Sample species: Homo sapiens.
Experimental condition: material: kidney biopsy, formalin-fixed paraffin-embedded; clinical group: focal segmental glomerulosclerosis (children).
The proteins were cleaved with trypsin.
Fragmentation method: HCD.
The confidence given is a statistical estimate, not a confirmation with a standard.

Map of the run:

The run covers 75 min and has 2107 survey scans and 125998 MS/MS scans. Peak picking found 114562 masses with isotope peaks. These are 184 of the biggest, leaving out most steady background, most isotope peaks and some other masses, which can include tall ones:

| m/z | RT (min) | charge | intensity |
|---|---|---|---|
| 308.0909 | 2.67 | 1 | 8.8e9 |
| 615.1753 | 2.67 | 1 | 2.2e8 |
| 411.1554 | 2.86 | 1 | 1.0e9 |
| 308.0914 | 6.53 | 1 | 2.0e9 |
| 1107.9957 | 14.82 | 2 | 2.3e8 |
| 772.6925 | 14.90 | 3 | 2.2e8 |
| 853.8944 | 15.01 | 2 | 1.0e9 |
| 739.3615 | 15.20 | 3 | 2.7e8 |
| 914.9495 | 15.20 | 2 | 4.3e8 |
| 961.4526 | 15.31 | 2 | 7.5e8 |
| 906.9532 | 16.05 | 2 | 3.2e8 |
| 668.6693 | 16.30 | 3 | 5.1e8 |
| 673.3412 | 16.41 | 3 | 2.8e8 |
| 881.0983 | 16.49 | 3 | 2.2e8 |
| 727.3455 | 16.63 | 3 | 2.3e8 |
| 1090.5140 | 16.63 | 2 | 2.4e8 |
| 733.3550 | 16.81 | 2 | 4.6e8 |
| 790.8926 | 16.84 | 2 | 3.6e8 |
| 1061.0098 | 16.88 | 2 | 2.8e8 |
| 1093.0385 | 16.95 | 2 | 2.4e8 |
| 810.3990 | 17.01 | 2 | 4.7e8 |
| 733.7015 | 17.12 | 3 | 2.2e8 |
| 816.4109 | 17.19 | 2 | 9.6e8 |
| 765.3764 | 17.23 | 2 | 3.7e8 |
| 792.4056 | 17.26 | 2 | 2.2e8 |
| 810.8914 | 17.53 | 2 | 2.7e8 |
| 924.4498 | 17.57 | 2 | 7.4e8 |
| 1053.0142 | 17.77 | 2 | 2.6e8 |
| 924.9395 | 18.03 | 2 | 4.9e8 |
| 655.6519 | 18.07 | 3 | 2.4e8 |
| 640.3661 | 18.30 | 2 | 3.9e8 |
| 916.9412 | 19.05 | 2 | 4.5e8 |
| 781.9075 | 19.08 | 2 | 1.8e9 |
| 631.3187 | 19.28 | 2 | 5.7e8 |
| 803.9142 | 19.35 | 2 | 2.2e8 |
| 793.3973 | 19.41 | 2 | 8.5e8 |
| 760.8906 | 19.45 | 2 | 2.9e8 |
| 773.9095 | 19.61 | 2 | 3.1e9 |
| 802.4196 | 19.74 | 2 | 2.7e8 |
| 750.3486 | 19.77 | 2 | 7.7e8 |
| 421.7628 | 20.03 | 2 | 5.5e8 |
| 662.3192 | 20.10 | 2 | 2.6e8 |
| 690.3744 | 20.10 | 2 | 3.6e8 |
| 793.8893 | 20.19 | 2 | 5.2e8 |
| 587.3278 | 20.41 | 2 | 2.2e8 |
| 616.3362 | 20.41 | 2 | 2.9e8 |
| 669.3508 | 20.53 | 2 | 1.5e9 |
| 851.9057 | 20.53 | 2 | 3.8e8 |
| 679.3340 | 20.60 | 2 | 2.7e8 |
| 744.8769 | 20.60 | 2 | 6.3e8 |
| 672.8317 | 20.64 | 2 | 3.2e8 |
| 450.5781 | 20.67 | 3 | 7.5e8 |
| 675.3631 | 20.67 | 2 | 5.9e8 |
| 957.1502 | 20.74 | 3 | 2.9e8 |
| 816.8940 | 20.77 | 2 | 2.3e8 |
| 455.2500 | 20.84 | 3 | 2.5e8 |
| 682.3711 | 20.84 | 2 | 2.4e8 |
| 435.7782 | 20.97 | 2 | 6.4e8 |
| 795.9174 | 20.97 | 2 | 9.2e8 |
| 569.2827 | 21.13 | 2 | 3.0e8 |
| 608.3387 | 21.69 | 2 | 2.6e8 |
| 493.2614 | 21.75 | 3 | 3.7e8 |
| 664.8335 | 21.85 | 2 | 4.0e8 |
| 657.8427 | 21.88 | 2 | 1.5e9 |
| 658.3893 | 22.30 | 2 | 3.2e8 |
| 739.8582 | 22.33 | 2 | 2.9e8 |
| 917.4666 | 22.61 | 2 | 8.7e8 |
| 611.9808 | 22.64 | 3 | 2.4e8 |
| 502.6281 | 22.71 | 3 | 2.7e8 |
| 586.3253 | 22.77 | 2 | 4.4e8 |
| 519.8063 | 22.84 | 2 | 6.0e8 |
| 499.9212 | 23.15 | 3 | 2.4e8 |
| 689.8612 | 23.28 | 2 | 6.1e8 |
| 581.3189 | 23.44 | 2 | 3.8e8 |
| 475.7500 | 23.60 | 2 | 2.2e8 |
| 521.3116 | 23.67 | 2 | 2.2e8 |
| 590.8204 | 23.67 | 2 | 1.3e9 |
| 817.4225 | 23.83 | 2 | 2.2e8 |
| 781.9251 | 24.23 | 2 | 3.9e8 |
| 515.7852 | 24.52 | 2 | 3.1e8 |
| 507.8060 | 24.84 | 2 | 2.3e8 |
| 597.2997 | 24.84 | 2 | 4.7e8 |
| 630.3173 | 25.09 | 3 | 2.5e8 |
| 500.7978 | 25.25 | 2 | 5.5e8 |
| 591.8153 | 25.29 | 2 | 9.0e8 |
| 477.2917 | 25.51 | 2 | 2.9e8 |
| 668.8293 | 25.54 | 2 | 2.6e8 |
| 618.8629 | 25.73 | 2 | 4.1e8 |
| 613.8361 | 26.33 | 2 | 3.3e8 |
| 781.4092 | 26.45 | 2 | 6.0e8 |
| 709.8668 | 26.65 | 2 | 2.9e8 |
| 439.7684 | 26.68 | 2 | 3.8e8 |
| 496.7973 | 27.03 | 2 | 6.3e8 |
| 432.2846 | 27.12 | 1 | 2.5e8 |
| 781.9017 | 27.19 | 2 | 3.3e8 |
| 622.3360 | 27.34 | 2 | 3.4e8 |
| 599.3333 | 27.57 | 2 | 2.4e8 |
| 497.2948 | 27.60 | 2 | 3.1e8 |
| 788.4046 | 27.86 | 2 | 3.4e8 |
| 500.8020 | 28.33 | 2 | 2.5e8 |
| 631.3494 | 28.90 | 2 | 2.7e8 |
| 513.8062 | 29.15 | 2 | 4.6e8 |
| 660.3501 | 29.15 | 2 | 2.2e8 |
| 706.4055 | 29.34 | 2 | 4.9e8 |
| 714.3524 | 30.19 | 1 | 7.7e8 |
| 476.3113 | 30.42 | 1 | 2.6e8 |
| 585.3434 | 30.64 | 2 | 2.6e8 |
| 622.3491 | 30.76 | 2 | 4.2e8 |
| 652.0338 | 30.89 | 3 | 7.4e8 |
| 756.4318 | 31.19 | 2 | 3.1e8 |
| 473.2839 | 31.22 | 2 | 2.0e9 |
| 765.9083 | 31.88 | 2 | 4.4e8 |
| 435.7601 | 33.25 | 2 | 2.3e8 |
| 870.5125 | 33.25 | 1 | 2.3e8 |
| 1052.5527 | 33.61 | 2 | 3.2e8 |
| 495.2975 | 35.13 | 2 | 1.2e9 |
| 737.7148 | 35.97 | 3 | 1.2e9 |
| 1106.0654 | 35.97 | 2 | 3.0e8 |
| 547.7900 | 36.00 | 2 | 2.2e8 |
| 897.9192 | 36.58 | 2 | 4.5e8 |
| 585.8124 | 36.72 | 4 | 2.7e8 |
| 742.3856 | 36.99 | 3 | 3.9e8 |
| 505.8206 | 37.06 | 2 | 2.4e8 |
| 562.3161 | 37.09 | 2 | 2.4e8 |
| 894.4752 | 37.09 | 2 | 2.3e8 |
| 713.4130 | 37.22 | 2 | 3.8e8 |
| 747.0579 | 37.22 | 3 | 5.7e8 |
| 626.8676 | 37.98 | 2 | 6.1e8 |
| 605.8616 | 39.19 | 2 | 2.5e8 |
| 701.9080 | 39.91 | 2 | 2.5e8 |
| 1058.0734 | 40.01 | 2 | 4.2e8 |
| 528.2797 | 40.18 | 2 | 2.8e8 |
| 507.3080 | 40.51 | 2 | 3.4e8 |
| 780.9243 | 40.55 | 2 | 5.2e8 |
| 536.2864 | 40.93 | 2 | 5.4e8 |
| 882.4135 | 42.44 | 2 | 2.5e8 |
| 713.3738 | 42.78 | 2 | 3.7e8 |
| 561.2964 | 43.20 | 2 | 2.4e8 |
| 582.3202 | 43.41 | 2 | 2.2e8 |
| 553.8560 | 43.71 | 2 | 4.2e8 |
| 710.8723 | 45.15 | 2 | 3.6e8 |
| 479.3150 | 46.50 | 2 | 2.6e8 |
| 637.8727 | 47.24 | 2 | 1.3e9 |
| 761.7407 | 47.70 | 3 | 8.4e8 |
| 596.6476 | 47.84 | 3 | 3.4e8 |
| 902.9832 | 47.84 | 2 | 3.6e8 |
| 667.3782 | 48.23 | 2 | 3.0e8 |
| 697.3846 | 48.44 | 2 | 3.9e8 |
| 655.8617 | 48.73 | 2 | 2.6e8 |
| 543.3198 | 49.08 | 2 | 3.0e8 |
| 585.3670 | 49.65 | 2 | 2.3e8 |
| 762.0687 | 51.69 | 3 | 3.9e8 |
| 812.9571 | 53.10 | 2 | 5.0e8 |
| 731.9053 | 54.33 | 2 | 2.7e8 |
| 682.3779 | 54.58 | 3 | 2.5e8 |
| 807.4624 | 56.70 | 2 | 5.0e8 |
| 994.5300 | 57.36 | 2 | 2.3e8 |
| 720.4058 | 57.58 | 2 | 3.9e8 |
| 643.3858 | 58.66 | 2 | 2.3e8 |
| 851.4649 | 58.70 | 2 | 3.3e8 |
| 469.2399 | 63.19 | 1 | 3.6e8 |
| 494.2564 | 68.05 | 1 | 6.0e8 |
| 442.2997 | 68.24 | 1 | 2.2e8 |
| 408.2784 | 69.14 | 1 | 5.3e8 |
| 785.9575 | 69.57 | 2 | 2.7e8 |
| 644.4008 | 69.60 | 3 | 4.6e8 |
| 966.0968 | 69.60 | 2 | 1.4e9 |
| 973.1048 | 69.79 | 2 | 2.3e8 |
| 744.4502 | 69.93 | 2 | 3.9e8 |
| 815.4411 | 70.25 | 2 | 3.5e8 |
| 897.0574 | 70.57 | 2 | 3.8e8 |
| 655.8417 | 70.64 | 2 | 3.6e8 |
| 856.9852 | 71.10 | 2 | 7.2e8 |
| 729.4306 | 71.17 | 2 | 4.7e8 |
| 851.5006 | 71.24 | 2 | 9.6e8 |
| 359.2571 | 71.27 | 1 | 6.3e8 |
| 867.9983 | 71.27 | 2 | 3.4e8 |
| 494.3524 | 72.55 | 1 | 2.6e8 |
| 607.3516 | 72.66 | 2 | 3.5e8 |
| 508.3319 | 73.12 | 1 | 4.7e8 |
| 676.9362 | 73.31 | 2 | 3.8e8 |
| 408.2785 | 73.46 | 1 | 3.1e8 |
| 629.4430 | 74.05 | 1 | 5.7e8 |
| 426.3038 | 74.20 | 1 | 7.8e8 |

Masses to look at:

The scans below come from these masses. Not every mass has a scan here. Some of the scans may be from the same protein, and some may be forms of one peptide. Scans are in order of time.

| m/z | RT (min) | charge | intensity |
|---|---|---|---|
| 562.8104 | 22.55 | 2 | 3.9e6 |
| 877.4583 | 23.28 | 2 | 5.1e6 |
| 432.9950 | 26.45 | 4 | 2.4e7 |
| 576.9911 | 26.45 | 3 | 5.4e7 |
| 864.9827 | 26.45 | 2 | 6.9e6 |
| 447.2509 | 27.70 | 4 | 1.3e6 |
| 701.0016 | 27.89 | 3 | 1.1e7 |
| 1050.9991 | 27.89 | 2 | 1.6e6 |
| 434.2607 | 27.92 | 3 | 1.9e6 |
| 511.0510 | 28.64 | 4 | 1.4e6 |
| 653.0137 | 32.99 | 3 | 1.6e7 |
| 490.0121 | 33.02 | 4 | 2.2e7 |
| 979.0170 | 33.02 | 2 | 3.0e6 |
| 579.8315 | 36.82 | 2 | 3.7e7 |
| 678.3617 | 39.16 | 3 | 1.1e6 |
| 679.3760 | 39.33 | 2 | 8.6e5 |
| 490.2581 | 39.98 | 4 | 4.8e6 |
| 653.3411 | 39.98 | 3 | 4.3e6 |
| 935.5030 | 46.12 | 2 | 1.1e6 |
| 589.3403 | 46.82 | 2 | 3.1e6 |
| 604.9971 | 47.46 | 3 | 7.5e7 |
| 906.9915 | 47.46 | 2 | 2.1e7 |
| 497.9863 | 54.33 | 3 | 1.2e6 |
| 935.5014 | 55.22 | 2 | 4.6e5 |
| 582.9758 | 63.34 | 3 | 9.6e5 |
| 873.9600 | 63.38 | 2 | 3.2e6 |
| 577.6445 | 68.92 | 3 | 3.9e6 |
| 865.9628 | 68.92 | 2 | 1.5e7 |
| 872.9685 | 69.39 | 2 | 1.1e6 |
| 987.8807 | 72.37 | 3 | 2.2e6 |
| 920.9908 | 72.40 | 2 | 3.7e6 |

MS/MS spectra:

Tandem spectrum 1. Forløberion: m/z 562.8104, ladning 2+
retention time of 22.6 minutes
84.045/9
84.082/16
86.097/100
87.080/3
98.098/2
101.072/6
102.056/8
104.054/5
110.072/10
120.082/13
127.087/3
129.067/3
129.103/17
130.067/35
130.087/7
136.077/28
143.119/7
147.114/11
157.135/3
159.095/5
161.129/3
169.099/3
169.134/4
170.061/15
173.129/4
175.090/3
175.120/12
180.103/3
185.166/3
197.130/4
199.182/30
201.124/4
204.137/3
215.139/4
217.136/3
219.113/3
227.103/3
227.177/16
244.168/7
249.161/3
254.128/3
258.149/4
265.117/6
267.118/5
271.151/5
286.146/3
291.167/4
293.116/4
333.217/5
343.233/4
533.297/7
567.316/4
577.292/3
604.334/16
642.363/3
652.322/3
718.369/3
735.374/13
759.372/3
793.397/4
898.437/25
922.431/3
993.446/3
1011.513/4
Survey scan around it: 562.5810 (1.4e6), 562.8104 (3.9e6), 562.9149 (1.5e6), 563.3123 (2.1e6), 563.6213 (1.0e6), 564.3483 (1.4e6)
Match: ILYMAAE(+14.02)TAK (confidence 45%) or ILYMAAETAK(+14.02) (confidence 10%) or other (confidence 45%)
Same sequence; the site is what is uncertain.
Source protein: Glycine N-acyltransferase (GLYAT, Q6IB77), if the peptide is right
Explained peaks (best match): imm L/I = 86.097; a2 = 199.182; imm Y = 136.077; y8 = 898.437; y1-H2O = 129.103; b2 = 227.177; imm K-NH3 = 84.082; y6 = 604.334; y7 = 735.374; y1 = 147.114; y5 = 533.297; y1-NH3 = 130.087; imm M = 104.054; y5-H2O²⁺ = 258.149; y2-NH3 = 201.124

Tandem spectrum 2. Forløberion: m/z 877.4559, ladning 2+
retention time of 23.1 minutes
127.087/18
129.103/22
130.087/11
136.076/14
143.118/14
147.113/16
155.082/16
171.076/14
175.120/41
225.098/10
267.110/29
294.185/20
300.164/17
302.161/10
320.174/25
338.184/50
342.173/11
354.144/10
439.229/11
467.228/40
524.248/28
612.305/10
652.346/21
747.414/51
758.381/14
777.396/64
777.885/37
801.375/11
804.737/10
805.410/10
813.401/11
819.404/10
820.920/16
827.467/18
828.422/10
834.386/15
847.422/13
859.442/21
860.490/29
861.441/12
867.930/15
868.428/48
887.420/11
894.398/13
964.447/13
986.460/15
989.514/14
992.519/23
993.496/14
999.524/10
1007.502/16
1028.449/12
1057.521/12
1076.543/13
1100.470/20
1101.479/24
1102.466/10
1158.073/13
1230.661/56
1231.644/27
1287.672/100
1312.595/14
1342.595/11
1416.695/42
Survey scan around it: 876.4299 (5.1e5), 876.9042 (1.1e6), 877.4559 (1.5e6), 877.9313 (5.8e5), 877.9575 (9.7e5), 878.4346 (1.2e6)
Match: LSHEGPGSELPAGALYR (confidence 99%)
Source protein: Dynactin subunit 1 (DCTN1, Q14203)
Explained peaks: y13 = 1287.672; y15²⁺ = 777.396; y12 = 1230.661; y7 = 747.414; b3 = 338.184; precursor-H2O²⁺ = 868.428; b15 = 1416.695; y1 = 175.120; b4 = 467.228; y8 = 860.490; int HE = 267.110; b5 = 524.248; b3-H2O = 320.174; int GP-CO = 127.087; int GP = 155.082; y16²⁺ = 820.920; imm Y = 136.076; b9 = 894.398; a4 = 439.229; int SH = 225.098; int SHE = 354.144

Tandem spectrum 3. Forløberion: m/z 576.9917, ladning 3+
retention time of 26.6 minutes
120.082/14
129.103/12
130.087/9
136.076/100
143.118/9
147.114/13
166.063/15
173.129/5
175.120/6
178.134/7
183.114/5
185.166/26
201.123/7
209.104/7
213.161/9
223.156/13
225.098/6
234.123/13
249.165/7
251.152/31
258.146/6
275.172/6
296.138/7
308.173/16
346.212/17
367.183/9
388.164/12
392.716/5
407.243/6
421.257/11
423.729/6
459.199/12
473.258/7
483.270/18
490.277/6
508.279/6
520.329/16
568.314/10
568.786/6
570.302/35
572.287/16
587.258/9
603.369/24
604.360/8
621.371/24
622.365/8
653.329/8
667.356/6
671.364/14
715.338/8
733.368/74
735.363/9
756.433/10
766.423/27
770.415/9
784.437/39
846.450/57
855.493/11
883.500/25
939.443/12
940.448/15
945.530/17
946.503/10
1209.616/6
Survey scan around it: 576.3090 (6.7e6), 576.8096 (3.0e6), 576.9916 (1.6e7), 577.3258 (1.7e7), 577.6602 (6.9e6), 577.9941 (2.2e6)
Match: LHGLVTYVIYSHAQK (confidence 99%)
Source protein: Glycine N-acyltransferase (GLYAT, Q6IB77)
Explained peaks: imm Y = 136.076; y6 = 733.368; y7 = 846.450; b7 = 784.437; y5 = 570.302; b2 = 251.152; b7-H2O = 766.423; int LV-CO = 185.166; b8 = 883.500; b6 = 621.371; b6-H2O = 603.369; y4 = 483.270; y8 = 945.530; y3 = 346.212; b3 = 308.173; b5 = 520.329; y1 = 147.114; a2 = 223.156; int YSHA = 459.199; y1-H2O = 129.103; int YSH = 388.164; b4 = 421.257; int LV = 213.161; y1-NH3 = 130.087; y6²⁺ = 367.183; y6-H2O = 715.338; int VT = 201.123; y8²⁺ = 473.258; int HA = 209.104; int SHA = 296.138; y7²⁺ = 423.729; y2 = 275.172; int SH = 225.098; int HGLV = 407.243; y2-NH3 = 258.146; y10 = 1209.616; int VT-CO = 173.129; int VT-H2O = 183.114; b7²⁺ = 392.716

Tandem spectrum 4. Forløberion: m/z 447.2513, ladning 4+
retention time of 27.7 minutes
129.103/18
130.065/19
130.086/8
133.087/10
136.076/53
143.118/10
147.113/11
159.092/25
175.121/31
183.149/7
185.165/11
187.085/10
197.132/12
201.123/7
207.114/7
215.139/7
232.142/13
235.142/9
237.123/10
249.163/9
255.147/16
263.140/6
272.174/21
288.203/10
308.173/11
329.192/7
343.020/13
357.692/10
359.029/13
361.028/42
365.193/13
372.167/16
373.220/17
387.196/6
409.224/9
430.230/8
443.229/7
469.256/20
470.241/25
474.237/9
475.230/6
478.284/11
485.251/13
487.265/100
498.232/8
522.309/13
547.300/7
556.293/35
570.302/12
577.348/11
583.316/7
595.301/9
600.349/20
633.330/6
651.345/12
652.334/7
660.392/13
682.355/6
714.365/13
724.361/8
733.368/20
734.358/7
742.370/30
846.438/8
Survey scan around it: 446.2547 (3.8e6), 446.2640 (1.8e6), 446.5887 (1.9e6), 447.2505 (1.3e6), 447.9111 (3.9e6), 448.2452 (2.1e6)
Match: (+57.02)-LHGLVTYVIYSHAQK (confidence 50%) or LH(+57.02)GLVTYVIYSHAQK (confidence 25%) or other (confidence 25%)
Same sequence; the site is what is uncertain.
Source protein: Glycine N-acyltransferase (GLYAT, Q6IB77), if the peptide is right
Explained peaks (best match): imm Y = 136.076; y6 = 733.368; y1-H2O = 129.103; b3 = 365.193; b6-H2O = 660.392; y5 = 570.302; y1 = 147.113; b4 = 478.284; b5 = 577.348; b2 = 308.173; a1 = 143.118; y1-NH3 = 130.086; y7 = 846.438; b14³⁺ = 547.300

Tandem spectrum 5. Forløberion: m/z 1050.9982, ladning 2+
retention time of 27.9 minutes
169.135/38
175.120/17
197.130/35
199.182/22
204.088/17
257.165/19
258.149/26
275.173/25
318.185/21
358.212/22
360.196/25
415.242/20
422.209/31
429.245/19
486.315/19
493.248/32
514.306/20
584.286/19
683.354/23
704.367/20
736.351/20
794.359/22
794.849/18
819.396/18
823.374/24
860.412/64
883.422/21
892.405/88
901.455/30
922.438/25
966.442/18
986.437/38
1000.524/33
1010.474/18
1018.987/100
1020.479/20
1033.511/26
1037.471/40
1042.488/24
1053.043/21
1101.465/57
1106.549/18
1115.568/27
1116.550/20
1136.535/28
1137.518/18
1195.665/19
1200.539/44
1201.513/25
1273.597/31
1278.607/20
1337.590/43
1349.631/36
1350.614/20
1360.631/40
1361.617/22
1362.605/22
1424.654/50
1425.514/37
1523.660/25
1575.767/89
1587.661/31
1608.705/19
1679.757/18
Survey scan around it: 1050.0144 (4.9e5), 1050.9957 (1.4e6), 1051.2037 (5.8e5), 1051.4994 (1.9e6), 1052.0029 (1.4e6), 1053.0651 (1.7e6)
Match: LGFPVYSHVDYSNEAM(+15.99)QK (confidence 99%)
Source protein: Glycine N-acyltransferase (GLYAT, Q6IB77)
Explained peaks: y15²⁺ = 892.405; y15-CH4SO²⁺ = 860.412; y9 = 1101.465; y10 = 1200.539; y11 = 1337.590; y12-CH4SO = 1360.631; y8 = 986.437; b9 = 1000.524; y4 = 493.248; y13 = 1587.661; y3 = 422.209; y11-CH4SO = 1273.597; b8 = 901.455; y10-CH4SO = 1136.535; b10 = 1115.568; y2-NH3 = 258.149; int PVY = 360.196; y2 = 275.173; y8-CH4SO = 922.438; precursor-NH3²⁺ = 1042.488; y7 = 823.374; int PVYSHV = 683.354; y13²⁺ = 794.359; y3-CH4SO = 358.212; b3 = 318.185; b5 = 514.306; b4 = 415.242; b11 = 1278.607; b14 = 1608.705; int PVYSH = 584.286; y2-H2O = 257.165; a5 = 486.315; b15 = 1679.757

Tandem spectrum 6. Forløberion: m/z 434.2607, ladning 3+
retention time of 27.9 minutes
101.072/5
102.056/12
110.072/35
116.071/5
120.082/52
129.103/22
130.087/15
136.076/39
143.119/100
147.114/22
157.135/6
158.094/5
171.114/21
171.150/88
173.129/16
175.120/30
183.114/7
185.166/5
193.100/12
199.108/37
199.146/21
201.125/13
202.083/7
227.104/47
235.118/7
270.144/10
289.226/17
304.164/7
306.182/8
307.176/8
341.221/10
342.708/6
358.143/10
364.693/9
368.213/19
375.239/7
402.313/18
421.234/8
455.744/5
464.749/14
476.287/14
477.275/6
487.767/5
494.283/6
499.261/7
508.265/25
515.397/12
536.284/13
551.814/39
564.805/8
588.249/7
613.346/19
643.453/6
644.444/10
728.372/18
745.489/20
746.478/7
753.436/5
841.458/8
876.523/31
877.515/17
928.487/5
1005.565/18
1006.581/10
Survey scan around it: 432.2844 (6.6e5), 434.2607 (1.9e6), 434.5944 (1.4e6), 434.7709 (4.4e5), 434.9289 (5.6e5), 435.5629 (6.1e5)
Match: VVPEMTEILK(+14.02)K (confidence 90%)
Source protein: Electron transfer flavoprotein subunit alpha, mitochondrial (ETFA, P13804)
Explained peaks: a2 = 171.150; y9²⁺ = 551.814; y7 = 876.523; y1-H2O = 129.103; y1 = 147.114; b2 = 199.146; y6 = 745.489; y9³⁺ = 368.213; y3 = 402.313; y8 = 1005.565; y2 = 289.226; y1-NH3 = 130.087; y4 = 515.397; imm E = 102.056; y5 = 644.444; y8-H2O²⁺ = 494.283

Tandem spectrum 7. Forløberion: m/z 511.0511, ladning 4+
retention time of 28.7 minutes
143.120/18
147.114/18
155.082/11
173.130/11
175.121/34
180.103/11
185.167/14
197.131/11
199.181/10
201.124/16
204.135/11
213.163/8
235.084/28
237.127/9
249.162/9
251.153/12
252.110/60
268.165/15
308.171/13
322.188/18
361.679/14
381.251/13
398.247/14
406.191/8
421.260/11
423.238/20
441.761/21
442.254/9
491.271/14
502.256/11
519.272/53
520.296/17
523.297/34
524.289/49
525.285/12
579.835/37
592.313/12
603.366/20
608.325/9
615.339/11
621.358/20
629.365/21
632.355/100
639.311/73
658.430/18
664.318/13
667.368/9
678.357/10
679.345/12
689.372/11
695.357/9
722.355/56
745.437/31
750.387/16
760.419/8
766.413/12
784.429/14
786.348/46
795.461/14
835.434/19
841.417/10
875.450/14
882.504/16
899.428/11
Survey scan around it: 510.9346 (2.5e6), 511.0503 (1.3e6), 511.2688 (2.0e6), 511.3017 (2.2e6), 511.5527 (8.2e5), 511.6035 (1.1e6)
Relative to scan 3, the neutral mass is about 312.22 Da heavier. The peaks in common include scan 3's b2, b3, b4, b7 and y1. Shifted by that mass, divided by the ion's charge: that scan's y3 to 658.430 (y6 here), y5 to 882.504 (y8 here), y6²⁺ to 523.297 (y9²⁺ here), y7²⁺ to 579.835 (y10²⁺ here), y8²⁺ to 629.365 (y11²⁺ here).
Match: LHGLVTYVIYSHAQK(+14.02)LGK (confidence 85%) or other (confidence 15%)
Source protein: Glycine N-acyltransferase (GLYAT, Q6IB77)
Explained peaks: b17³⁺ = 632.355; y10²⁺ = 579.835; y9²⁺ = 523.297; y11²⁺ = 629.365; y8²⁺ = 441.761; b6-H2O = 603.366; y6 = 658.430; y1 = 147.114; y8 = 882.504; b7 = 784.429; y7²⁺ = 398.247; b3 = 308.171; b2 = 251.153; b7-H2O = 766.413; y2 = 204.135; b4 = 421.260; b8²⁺ = 442.254

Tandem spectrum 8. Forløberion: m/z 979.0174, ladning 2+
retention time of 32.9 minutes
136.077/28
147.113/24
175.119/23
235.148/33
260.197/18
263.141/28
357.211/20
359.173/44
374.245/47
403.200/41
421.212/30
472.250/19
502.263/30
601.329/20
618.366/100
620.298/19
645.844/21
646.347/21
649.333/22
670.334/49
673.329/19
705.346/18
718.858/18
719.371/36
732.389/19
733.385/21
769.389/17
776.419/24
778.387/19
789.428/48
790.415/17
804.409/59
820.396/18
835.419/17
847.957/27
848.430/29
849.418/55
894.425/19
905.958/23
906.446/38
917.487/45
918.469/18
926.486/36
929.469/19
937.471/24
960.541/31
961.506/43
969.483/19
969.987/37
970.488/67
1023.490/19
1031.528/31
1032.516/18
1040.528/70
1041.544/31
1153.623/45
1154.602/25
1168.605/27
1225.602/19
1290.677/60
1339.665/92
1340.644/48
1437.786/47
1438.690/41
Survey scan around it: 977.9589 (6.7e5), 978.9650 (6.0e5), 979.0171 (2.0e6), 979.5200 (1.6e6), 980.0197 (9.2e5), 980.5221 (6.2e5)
Match: VYGTVFHINHGNPFNLK (confidence 99%)
Source protein: Glycine N-acyltransferase (GLYAT, Q6IB77)
Explained peaks: y5 = 618.366; b12 = 1339.665; y9 = 1040.528; precursor-NH3²⁺ = 970.488; y11 = 1290.677; b7 = 804.409; b15²⁺ = 849.418; b12²⁺ = 670.334; y7 = 789.428; y3 = 374.245; b8 = 917.487; y10 = 1153.623; int NPF = 359.173; b4-H2O = 403.200; precursor-H2O²⁺ = 969.987; y12²⁺ = 719.371; y8 = 926.486; a2 = 235.148; b9 = 1031.528; b5-H2O = 502.263; b4 = 421.212; b2 = 263.141; imm Y = 136.077; b10 = 1168.605; y15²⁺ = 847.957; y1 = 147.113; b16²⁺ = 905.958; b6-H2O = 649.333; y11²⁺ M+1 = 646.347; y11²⁺ = 645.844; y3-NH3 = 357.211; y5-NH3 = 601.329; y16²⁺ = 929.469; y9-NH3 = 1023.490; b11 = 1225.602; y2 = 260.197; b13²⁺ = 718.858

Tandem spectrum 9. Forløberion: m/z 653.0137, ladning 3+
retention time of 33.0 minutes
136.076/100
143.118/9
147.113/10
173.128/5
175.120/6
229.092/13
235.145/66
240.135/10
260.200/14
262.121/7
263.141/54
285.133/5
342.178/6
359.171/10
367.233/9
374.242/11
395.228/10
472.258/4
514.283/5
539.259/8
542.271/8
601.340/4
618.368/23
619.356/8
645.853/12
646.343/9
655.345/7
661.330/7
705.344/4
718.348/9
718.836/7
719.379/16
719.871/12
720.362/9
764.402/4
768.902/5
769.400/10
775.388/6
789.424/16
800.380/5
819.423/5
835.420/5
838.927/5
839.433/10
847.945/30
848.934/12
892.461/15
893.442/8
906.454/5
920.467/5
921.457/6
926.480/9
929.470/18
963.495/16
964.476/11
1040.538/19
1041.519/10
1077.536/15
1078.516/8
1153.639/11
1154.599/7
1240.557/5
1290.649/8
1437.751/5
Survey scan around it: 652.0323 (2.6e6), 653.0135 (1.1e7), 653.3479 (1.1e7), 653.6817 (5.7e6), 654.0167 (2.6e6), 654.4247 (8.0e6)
Same neutral mass as scan 8, at another charge and at about the same time. Shared peaks include that scan's y5, y7, y8, y9, y11, y12²⁺, y15²⁺ and y16²⁺.
Match: VYGTVFHINHGNPFNLK (confidence 99%)
Source protein: Glycine N-acyltransferase (GLYAT, Q6IB77)
Explained peaks: imm Y = 136.076; a2 = 235.145; b2 = 263.141; y15²⁺ = 847.945; y5 = 618.368; y9 = 1040.538; y16²⁺ = 929.470; y12²⁺ = 719.379; y7 = 789.424; y2 = 260.200; y3 = 374.242; y1 = 147.113; y15-NH3²⁺ = 839.433; int NPF = 359.171; y8 = 926.480; y11 = 1290.649; b12-H2O²⁺ = 661.330; int FN = 262.121; y15-H2O²⁺ = 838.927; y16-H2O²⁺ = 920.467; y14²⁺ = 819.423; y13²⁺ = 768.902; y12 = 1437.751; y5-NH3 = 601.340; int PFNL = 472.258
Apparently also in the isolation window: NNLAGAEELFAR [z=2] - y1 = 175.120; b3 = 342.178; y6 = 764.402; y8 = 892.461; y9 = 963.495

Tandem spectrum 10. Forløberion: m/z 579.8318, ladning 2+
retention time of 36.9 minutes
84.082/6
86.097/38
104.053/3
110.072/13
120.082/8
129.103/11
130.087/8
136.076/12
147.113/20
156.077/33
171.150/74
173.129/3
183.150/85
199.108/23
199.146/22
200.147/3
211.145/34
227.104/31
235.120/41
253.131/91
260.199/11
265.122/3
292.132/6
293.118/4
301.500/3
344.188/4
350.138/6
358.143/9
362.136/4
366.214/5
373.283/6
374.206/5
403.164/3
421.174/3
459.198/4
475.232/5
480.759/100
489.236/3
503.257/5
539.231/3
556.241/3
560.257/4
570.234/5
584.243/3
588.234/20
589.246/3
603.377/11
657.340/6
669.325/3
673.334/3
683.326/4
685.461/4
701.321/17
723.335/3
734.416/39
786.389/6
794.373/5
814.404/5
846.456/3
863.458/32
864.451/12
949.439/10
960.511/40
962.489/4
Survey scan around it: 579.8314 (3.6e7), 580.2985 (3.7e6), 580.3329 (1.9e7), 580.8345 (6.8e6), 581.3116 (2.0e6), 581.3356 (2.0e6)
Against scan 6, the neutral mass is about 142.11 Da lighter. Recurring here: scan 6's b2 and y1. Moved by the same mass: that scan's y3 to 260.199 (y2 here), y4 to 373.283 (y3 here), y6 to 603.377 (y5 here), y7 to 734.416 (y6 here), y8 to 863.458 (y7 here).
Match: VVPEMTEILK (confidence 99%)
Source protein: Electron transfer flavoprotein subunit alpha, mitochondrial (ETFA, P13804)
Explained peaks: y8²⁺ = 480.759; a2 = 171.150; y8 = 960.511; y6 = 734.416; imm L/I = 86.097; y7 = 863.458; int PE = 227.104; int PE-CO = 199.108; b2 = 199.146; int PEMTE = 588.234; y1 = 147.113; int PEMTEI = 701.321; y5 = 603.377; y1-H2O = 129.103; y2 = 260.199; int PEM = 358.143; y1-NH3 = 130.087; b6 = 657.340; y3 = 373.283; imm K-NH3 = 84.082; imm M = 104.053

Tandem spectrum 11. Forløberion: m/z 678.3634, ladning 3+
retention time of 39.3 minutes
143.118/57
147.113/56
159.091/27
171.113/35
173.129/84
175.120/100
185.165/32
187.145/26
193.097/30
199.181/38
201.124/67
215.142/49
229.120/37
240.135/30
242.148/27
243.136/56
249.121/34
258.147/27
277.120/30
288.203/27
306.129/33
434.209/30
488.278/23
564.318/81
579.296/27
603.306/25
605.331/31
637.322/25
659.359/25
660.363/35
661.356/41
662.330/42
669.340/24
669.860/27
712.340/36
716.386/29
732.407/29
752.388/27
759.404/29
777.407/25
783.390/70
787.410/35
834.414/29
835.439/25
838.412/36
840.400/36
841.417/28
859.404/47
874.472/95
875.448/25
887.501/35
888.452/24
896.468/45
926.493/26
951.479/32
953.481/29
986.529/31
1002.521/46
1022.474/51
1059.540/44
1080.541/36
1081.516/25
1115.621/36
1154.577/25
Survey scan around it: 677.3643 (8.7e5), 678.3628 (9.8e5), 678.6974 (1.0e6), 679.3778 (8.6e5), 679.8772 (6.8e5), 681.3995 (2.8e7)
Match: LDMSARLELQSALDAEIR picked at isotope +2 (confidence 99%)
Source protein: Serine/threonine-protein kinase MRCK alpha (CDC42BPA, Q5VT25)
Explained peaks: y1 = 175.120; y8 = 874.472; a2 = 201.124; y9 = 1002.521; b2 = 229.120; y10 = 1115.621; b7 = 787.410; y6 = 716.386; b10²⁺ = 579.296; y2 = 288.203; y5 = 603.306; y4 = 488.278

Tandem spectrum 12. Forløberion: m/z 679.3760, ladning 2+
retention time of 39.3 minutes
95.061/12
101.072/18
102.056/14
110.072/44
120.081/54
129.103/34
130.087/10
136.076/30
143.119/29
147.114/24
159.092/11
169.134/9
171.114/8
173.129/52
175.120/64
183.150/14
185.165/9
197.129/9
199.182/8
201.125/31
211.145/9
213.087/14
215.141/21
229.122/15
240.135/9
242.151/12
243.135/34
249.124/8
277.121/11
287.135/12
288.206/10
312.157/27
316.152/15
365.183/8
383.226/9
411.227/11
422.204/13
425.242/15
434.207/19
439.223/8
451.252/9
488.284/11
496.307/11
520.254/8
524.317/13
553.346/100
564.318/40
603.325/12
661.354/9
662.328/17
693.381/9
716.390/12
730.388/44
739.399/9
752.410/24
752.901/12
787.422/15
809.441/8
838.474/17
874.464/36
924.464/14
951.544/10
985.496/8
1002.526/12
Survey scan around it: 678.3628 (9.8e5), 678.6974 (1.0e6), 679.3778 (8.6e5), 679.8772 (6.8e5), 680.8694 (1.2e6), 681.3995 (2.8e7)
Match: LELQSALDAEIR (confidence 99%)
Source protein: Serine/threonine-protein kinase MRCK alpha (CDC42BPA, Q5VT25)
Explained peaks: y1 = 175.120; y8 = 874.464; b2 = 243.135; a2 = 215.141; imm Q = 101.072; y7 = 787.422; b9-NH3 = 924.464; imm E = 102.056; y6 = 716.390; y9 = 1002.526; y4 = 488.284; y2 = 288.206; y9-NH3 = 985.496

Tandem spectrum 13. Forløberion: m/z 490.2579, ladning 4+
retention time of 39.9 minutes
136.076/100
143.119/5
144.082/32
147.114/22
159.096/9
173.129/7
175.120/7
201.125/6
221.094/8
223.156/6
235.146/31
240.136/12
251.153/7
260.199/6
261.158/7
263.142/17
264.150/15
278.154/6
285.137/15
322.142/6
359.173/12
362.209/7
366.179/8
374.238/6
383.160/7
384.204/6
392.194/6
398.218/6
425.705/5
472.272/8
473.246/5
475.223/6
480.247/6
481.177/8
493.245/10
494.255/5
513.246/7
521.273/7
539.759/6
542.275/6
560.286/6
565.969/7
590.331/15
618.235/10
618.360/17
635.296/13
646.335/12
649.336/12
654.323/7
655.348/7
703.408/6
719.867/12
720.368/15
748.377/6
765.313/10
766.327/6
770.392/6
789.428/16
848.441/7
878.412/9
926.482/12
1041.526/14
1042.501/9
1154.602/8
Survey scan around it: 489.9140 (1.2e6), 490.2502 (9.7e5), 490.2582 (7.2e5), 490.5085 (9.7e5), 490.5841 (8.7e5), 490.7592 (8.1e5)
Against scan 8, the neutral mass is about 0.98 Da heavier. Recurring here: scan 8's b2, y1, y2, y3, y5, y7 and y8. Moved by the same mass, divided by the ion's charge: scan 8's y9 to 1041.526, y10 to 1154.602, y11²⁺ to 646.335, y12²⁺ to 719.867, y15²⁺ to 848.441.
Match: VYGTVFHIN(+0.98)HGNPFNLK (confidence 98%)
Source protein: Glycine N-acyltransferase (GLYAT, Q6IB77)
Explained peaks: imm Y = 136.076; a2 = 235.146; y1 = 147.114; y5 = 618.360; b2 = 263.142; y7 = 789.428; int FH = 285.137; y12²⁺ M+1 = 720.368; y9 = 1041.526; y11²⁺ = 646.335; y12²⁺ = 719.867; y8 = 926.482; int NPF = 359.173; b6-H2O = 649.336; int HIN(+0.98) = 366.179; y10 = 1154.602; int YG = 221.094; int TV-CO = 173.129; int FHIN(+0.98) = 513.246; y15³⁺ = 565.969; y4²⁺ = 261.158; y15²⁺ = 848.441; y9²⁺ = 521.273; int HI = 251.153; int FHI = 398.218; y3 = 374.238; int TV = 201.125; y2 = 260.199; int VFH = 384.204; int HI-CO = 223.156; int YGT = 322.142; y12³⁺ = 480.247

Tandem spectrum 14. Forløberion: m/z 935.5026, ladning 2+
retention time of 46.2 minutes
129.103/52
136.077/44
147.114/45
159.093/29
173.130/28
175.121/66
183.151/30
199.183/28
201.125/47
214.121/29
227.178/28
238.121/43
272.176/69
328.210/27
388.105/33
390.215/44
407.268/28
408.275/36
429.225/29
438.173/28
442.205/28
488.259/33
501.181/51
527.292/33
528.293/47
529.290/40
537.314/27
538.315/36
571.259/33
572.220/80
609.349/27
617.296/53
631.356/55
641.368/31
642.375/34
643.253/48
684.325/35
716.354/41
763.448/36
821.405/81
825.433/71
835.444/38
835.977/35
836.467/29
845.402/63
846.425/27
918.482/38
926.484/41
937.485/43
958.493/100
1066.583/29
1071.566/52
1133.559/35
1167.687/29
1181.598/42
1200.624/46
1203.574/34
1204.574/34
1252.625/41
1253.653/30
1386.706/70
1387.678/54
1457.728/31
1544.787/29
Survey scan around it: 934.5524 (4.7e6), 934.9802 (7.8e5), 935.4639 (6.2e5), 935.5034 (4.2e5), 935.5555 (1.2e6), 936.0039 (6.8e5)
Match: LLYDLADQLH(+57.02)AAVGASR (confidence 75%) or other (confidence 25%)
Source protein: Electron transfer flavoprotein subunit alpha, mitochondrial (ETFA, P13804), if the peptide is right
Explained peaks: y8 = 825.433; y1 = 175.121; y7 = 631.356; y4 = 390.215; imm Y = 136.077; y11 = 1181.598; y12 = 1252.625; precursor-H2O²⁺ = 926.484; y10 = 1066.583; a2 = 199.183; b2 = 227.178

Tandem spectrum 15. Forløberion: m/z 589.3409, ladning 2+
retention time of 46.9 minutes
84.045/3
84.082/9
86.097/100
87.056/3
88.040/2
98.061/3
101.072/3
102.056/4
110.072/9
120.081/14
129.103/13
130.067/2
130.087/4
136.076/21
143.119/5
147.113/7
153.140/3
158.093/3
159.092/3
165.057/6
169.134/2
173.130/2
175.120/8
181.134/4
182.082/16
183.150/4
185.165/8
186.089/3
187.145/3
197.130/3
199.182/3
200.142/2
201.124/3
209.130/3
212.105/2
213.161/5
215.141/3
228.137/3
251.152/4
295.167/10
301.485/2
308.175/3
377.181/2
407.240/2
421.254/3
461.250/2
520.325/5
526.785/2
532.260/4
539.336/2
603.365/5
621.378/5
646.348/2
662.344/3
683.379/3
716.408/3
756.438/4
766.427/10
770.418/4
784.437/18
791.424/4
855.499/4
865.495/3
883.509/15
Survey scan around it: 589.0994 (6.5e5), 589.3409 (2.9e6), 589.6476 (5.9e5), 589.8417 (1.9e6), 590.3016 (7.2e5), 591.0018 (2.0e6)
Compared with scan 3, this peptide measures about 551.29 Da lighter. The peaks in common include that scan's b2, b3, b4, b5, b6, b7 and b8. Moved by the same mass: scan 3's y6 to 182.082 (y1 here), y7 to 295.167 (y2 here).
Match: LHGLVTYVIY (confidence 99%)
Source protein: Glycine N-acyltransferase (GLYAT, Q6IB77)
Explained peaks: imm L/I = 86.097; imm Y = 136.076; b7 = 784.437; y1 = 182.082; b8 = 883.509; b7-H2O = 766.427; y2 = 295.167; imm H = 110.072; int LV-CO = 185.165; b6-H2O = 603.365; b5 = 520.325; int LV = 213.161; b6 = 621.378; b2 = 251.152; int VT = 201.124; b3 = 308.175; b8-H2O = 865.495; b4 = 421.254; int HGLV = 407.240; int VT-CO = 173.130

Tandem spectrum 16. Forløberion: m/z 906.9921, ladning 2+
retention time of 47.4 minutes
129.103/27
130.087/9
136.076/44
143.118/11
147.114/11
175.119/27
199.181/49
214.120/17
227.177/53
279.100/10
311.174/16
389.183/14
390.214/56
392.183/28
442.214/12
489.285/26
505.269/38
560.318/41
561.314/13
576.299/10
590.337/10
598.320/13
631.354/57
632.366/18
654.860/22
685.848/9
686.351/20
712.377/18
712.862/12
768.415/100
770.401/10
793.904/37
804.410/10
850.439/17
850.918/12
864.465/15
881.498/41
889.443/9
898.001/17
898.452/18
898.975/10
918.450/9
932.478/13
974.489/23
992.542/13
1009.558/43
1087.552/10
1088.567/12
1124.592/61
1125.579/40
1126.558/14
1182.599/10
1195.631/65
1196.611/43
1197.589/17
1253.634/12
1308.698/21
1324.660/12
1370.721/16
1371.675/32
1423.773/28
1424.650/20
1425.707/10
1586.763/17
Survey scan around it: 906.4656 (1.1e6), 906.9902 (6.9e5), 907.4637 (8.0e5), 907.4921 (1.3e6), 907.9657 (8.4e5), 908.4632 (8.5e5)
Match: LLYDLADQLHAAVGASR (confidence 99%)
Source protein: Electron transfer flavoprotein subunit alpha, mitochondrial (ETFA, P13804)
Explained peaks: y8 = 768.415; y12 = 1195.631; y11 = 1124.592; y7 = 631.354; y4 = 390.214; b2 = 227.177; a2 = 199.181; imm Y = 136.076; y10 = 1009.558; y6 = 560.318; y9 = 881.498; b4 = 505.269; y15²⁺ = 793.904; int LYD = 392.183; b13 = 1423.773; y1 = 175.119; y5 = 489.285; y13²⁺ = 654.860; y13 = 1308.698; b13²⁺ = 712.377; y15 = 1586.763; precursor-H2O²⁺ = 898.001; y16²⁺ = 850.439; y9-NH3 = 864.465; y12²⁺ = 598.320; y10-NH3 = 992.542; b8 = 932.478; b11 = 1253.634; b7 = 804.410; b10 = 1182.599; int YD = 279.100

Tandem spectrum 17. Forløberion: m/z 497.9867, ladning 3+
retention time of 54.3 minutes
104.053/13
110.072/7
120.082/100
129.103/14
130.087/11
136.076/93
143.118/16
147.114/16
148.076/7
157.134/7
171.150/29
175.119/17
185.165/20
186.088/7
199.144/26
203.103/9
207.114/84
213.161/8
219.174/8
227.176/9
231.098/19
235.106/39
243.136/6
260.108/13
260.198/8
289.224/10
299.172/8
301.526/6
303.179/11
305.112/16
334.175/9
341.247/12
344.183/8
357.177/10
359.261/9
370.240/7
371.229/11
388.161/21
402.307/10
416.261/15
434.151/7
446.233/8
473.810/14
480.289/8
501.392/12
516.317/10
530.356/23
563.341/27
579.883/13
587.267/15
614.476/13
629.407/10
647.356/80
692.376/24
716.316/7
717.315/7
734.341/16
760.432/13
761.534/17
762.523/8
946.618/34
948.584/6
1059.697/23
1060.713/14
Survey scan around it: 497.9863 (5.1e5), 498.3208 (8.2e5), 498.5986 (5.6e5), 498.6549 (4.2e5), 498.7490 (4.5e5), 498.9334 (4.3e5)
Match: AYVVLGQFLVLK(+14.02)K (confidence 90%)
Source protein: Barrier-to-autointegration factor (BANF1, O75531)
Explained peaks: imm F = 120.082; imm Y = 136.076; a2 = 207.114; b2 = 235.106; y8 = 946.618; int VV-CO = 171.150; int VV = 199.144; y9 = 1059.697; y9²⁺ = 530.356; int VL-CO = 185.165; y6 = 761.534; y1 = 147.114; y8²⁺ = 473.810; y1-H2O = 129.103; y10²⁺ = 579.883; y1-NH3 = 130.087; y11²⁺ = 629.407; y3 = 402.307; y2 = 289.224; b3 = 334.175; int VL = 213.161; int LGQ = 299.172; int GQ = 186.088

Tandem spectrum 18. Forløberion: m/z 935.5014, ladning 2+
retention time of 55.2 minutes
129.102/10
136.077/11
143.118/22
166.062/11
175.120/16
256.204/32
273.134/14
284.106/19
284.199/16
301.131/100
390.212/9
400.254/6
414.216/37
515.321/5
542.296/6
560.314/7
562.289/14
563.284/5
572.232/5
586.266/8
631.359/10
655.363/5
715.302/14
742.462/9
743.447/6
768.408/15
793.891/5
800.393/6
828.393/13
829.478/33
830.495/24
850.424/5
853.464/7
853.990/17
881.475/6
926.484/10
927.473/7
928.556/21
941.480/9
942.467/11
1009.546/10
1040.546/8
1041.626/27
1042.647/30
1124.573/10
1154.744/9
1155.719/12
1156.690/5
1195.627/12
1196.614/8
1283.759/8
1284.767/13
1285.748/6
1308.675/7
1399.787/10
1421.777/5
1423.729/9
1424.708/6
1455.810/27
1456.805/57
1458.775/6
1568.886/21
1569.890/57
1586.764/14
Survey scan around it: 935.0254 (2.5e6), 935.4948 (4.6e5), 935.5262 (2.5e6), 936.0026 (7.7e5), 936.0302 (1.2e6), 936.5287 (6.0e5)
Relative to scan 16, the neutral mass is about 57.02 Da heavier. The peaks in common include that scan's y6, y7, y8, y10, y11, y12, y15 and y15²⁺. Moved by the same mass: scan 16's b2 to 284.199, b4 to 562.289.
Match: (+57.02)-LLYDLADQLHAAVGASR (confidence 65%) or other (confidence 35%)
Source protein: Electron transfer flavoprotein subunit alpha, mitochondrial (ETFA, P13804), if the peptide is right
Explained peaks: a2 = 256.204; a1 = 143.118; b2 = 284.199; y1 = 175.120; y8 = 768.408; y15 = 1586.764; b4 = 562.289; y12 = 1195.627; imm Y = 136.077; y11 = 1124.573; y10 = 1009.546; y7 = 631.359; precursor-H2O²⁺ = 926.484; y14 = 1423.729; y4 = 390.212; y6 = 560.314; y6-H2O = 542.296; y15²⁺ = 793.891

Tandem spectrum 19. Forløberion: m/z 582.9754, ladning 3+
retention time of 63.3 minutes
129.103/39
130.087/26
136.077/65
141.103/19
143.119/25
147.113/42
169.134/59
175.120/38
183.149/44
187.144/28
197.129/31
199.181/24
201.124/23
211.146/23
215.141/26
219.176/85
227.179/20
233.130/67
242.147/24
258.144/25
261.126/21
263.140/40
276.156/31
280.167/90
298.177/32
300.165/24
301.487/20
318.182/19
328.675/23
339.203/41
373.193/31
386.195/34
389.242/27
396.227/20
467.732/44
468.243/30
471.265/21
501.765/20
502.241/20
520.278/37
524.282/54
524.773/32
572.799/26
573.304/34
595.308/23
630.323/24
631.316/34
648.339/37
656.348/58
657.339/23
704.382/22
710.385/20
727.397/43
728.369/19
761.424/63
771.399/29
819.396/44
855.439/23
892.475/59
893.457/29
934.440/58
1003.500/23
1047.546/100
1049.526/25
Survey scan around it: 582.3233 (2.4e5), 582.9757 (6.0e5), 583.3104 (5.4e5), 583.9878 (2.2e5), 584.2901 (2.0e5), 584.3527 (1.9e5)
Match: M(+15.99)LPLQGAQMLQMLEK (confidence 99%)
Source protein: Glycine N-acyltransferase (GLYAT, Q6IB77)
Explained peaks: a2 = 233.130; y6 = 761.424; y7 = 892.475; b6 = 656.348; y1 = 147.113; int PLQ = 339.203; y1-H2O = 129.103; y5 = 648.339; y4 = 520.278; y5-NH3 = 631.316; int QML = 373.193; y2 = 276.156; b2-CH4SO = 197.129; y3 = 389.242; y1-NH3 = 130.087; y2-H2O = 258.144; y5-H2O = 630.323; y8-NH3 = 1003.500; b8 = 855.439; b2 = 261.126; b4 = 471.265; y8-H2O²⁺ = 501.765; int PLQG = 396.227

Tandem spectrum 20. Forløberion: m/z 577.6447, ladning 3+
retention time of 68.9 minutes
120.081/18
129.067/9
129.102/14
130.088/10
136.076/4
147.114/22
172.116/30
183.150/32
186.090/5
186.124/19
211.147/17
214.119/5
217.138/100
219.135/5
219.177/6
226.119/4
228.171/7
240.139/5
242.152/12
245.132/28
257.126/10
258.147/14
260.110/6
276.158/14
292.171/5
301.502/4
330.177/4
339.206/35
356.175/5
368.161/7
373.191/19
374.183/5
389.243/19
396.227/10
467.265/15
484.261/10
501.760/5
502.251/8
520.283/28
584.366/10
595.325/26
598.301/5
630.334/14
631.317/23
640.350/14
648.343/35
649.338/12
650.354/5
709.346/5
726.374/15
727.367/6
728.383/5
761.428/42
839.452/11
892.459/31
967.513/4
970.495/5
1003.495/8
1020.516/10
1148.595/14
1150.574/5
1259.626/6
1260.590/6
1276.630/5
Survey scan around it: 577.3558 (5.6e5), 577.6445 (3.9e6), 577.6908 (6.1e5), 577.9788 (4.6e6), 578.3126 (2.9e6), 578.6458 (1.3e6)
Compared with scan 19, this peptide measures about 15.99 Da lighter. The peaks in common include scan 19's y1, y2, y3, y4, y5, y6 and y7. Shifted by that mass: that scan's b2 to 245.132, b6 to 640.350, b8 to 839.452.
Match: MLPLQGAQMLQMLEK (confidence 99%)
Source protein: Glycine N-acyltransferase (GLYAT, Q6IB77)
Explained peaks: a2 = 217.138; y6 = 761.428; int PLQ = 339.206; y5 = 648.343; int LP-CO = 183.150; y7 = 892.459; y4 = 520.283; b2 = 245.132; int PLQGAQ = 595.325; y5-NH3 = 631.317; y1 = 147.114; int QML = 373.191; y3 = 389.243; int LP = 211.147; int PLQGA = 467.265; y2 = 276.158; y10 = 1148.595; y1-H2O = 129.102; y2-H2O = 258.147; b6 = 640.350; y5-H2O = 630.334; int LQ = 242.152; b8 = 839.452; int QGA = 257.126; y8 = 1020.516; y1-NH3 = 130.088; int PLQG = 396.227; int GA = 129.067; y8-NH3²⁺ = 502.251; y8-NH3 = 1003.495; y11-NH3 = 1259.626; int QM = 260.110; y11 = 1276.630; b9 = 970.495; y8-H2O²⁺ = 501.760; int QG = 186.090

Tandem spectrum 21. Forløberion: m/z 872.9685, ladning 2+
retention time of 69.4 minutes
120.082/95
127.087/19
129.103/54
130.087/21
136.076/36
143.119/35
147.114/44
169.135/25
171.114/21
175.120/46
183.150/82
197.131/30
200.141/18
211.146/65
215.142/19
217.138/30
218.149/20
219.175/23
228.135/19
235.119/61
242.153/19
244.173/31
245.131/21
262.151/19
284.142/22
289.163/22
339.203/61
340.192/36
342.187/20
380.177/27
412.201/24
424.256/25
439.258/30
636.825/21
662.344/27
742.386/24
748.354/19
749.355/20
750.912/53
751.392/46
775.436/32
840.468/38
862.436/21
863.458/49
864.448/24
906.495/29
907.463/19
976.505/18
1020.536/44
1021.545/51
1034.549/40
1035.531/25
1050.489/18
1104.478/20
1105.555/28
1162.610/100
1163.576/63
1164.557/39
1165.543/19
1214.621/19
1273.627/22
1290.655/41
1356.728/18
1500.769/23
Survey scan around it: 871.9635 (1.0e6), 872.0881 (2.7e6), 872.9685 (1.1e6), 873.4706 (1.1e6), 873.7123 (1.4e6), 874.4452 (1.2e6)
Against scan 20, the neutral mass is about 14.01 Da heavier. The peaks in common include that scan's b2 and y1. Moved by the same mass: that scan's y5 to 662.344, y6 to 775.436, y8 to 1034.549, y10 to 1162.610, y11 to 1290.655.
Match: MLPLQGAQMLQMLE(+14.02)K (confidence 80%) or other (confidence 20%)
Source protein: Glycine N-acyltransferase (GLYAT, Q6IB77), if the peptide is right
Explained peaks: y10 = 1162.610; int PLQ = 339.203; y1-H2O = 129.103; y13²⁺ = 750.912; y1 = 147.114; y11 = 1290.655; y8 = 1034.549; y6 = 775.436; a2 = 217.138; y7 = 906.495; y9 = 1105.555; y5 = 662.344; precursor-NH3²⁺ = 864.448; y13-NH3²⁺ = 742.386; y13 = 1500.769; y11-NH3 = 1273.627; y11-H2O²⁺ = 636.825; b2 = 245.131; y1-NH3 = 130.087; b3 = 342.187

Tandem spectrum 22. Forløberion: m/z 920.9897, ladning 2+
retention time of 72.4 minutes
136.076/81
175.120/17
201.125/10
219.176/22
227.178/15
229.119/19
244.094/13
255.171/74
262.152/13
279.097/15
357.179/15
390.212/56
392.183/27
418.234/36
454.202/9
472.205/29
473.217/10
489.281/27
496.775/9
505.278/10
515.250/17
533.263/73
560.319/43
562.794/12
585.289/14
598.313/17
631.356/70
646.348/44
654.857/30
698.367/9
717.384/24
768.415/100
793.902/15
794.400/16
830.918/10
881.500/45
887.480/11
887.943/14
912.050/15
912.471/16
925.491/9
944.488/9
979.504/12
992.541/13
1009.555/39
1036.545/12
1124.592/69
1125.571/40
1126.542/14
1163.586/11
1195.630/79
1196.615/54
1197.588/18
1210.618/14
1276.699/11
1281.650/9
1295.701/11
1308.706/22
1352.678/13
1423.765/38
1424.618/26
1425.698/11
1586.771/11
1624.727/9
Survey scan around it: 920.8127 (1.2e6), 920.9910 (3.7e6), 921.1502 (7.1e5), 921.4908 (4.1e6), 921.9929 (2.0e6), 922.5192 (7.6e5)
Relative to scan 16, the neutral mass is about 28.00 Da heavier. Shared peaks include that scan's y9, y10, y11, y12, y12²⁺, y13, y13²⁺ and y15²⁺. Moved by the same mass: scan 16's b2 to 255.171, b4 to 533.263, b10 to 1210.618, b11 to 1281.650.
Match: (+27.99)-LLYDLADQLHAAVGASR (confidence 85%) or other (confidence 15%)
Source protein: Electron transfer flavoprotein subunit alpha, mitochondrial (ETFA, P13804)
Explained peaks: y8 = 768.415; imm Y = 136.076; y12 = 1195.630; b2 = 255.171; b4 = 533.263; y7 = 631.356; y11 = 1124.592; y4 = 390.212; y9 = 881.500; b5 = 646.348; y6 = 560.319; y10 = 1009.555; b3 = 418.234; y13²⁺ = 654.857; int LYD = 392.183; y5 = 489.281; b6 = 717.384; y13 = 1308.706; int DL = 229.119; y1 = 175.120; b4-H2O = 515.250; y12²⁺ = 598.313; y15²⁺ M+1 = 794.400; precursor-NH3²⁺ = 912.471; int DQL = 357.179; int YD = 279.097; y15²⁺ = 793.902; a2 = 227.178; b10 = 1210.618; y2 = 262.152; b12 = 1352.678; int DQ = 244.094; y10-NH3 = 992.541; y11²⁺ = 562.794; int DL-CO = 201.125; y10²⁺ = 505.278; b11 = 1281.650; y10-NH3²⁺ = 496.775

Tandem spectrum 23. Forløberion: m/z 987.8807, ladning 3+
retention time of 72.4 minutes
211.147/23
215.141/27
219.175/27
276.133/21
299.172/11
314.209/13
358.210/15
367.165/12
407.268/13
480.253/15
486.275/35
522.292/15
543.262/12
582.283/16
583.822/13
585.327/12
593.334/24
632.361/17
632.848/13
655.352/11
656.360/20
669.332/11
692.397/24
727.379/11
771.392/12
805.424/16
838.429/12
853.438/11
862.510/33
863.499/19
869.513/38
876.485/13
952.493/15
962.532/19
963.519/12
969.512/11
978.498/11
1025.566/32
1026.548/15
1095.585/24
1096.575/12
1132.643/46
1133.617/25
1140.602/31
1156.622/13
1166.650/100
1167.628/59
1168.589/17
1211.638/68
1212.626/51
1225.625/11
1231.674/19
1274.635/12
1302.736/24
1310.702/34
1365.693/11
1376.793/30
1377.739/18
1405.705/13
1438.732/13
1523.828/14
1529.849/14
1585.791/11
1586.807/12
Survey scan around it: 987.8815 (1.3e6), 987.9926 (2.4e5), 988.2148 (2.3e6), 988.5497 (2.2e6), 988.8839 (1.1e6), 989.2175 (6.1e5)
Match: unassigned

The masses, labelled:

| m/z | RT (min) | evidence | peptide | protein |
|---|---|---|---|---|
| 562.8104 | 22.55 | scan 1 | ILYMAAE(+14.02)TAK (only a guess) | GLYAT, if the peptide is right |
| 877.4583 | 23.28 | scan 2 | LSHEGPGSELPAGALYR | DCTN1 |
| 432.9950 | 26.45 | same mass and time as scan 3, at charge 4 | LHGLVTYVIYSHAQK | GLYAT |
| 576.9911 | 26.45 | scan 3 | LHGLVTYVIYSHAQK | GLYAT |
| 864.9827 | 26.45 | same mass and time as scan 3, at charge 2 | LHGLVTYVIYSHAQK | GLYAT |
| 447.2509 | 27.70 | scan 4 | (+57.02)-LHGLVTYVIYSHAQK (only a guess) | GLYAT, if the peptide is right |
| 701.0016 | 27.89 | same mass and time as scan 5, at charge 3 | LGFPVYSHVDYSNEAM(+15.99)QK | GLYAT |
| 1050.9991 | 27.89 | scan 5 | LGFPVYSHVDYSNEAM(+15.99)QK | GLYAT |
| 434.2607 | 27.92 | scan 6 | VVPEMTEILK(+14.02)K | ETFA |
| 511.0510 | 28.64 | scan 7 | LHGLVTYVIYSHAQK(+14.02)LGK | GLYAT |
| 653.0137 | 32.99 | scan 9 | VYGTVFHINHGNPFNLK | GLYAT |
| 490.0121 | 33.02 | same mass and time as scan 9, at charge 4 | VYGTVFHINHGNPFNLK | GLYAT |
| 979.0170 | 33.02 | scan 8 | VYGTVFHINHGNPFNLK | GLYAT |
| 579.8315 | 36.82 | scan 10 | VVPEMTEILK | ETFA |
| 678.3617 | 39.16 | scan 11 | LDMSARLELQSALDAEIR picked at isotope +2 | CDC42BPA |
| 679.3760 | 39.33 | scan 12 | LELQSALDAEIR | CDC42BPA |
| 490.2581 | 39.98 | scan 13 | VYGTVFHIN(+0.98)HGNPFNLK | GLYAT |
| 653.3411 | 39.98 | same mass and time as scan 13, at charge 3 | VYGTVFHIN(+0.98)HGNPFNLK | GLYAT |
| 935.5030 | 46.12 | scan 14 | LLYDLADQLH(+57.02)AAVGASR (uncertain) | ETFA, if the peptide is right |
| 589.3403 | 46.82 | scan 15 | LHGLVTYVIY | GLYAT |
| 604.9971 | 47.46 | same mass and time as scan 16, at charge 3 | LLYDLADQLHAAVGASR | ETFA |
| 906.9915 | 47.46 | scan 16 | LLYDLADQLHAAVGASR | ETFA |
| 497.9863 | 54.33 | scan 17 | AYVVLGQFLVLK(+14.02)K | BANF1 |
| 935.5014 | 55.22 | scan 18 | (+57.02)-LLYDLADQLHAAVGASR (uncertain) | ETFA, if the peptide is right |
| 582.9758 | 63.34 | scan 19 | M(+15.99)LPLQGAQMLQMLEK | GLYAT |
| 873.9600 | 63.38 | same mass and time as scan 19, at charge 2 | M(+15.99)LPLQGAQMLQMLEK | GLYAT |
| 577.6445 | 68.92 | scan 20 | MLPLQGAQMLQMLEK | GLYAT |
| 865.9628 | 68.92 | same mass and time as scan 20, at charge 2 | MLPLQGAQMLQMLEK | GLYAT |
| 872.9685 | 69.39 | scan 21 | MLPLQGAQMLQMLE(+14.02)K (uncertain) | GLYAT, if the peptide is right |
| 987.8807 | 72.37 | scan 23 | unknown | - |
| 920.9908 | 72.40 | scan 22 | (+27.99)-LLYDLADQLHAAVGASR | ETFA |

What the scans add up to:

- Scans 3, 5, 7, 8, 9, 13, 15, 19 and 20: 6 peptides of Glycine N-acyltransferase (GLYAT, Q6IB77). These scans cover residues 2-16, 28-44 and 239-274 of its 296 residues. Scans 1, 4 and 21 may belong here too.
- Scans 6, 10, 16 and 22: 3 peptides of Electron transfer flavoprotein subunit alpha, mitochondrial (ETFA, P13804). These scans cover residues 233-249 and 322-332 of its 333 residues. Scans 14 and 18 may belong here too.
- Scans 11 and 12: 2 peptides of Serine/threonine-protein kinase MRCK alpha (CDC42BPA, Q5VT25). These scans cover residues 874-891 of its 1732 residues.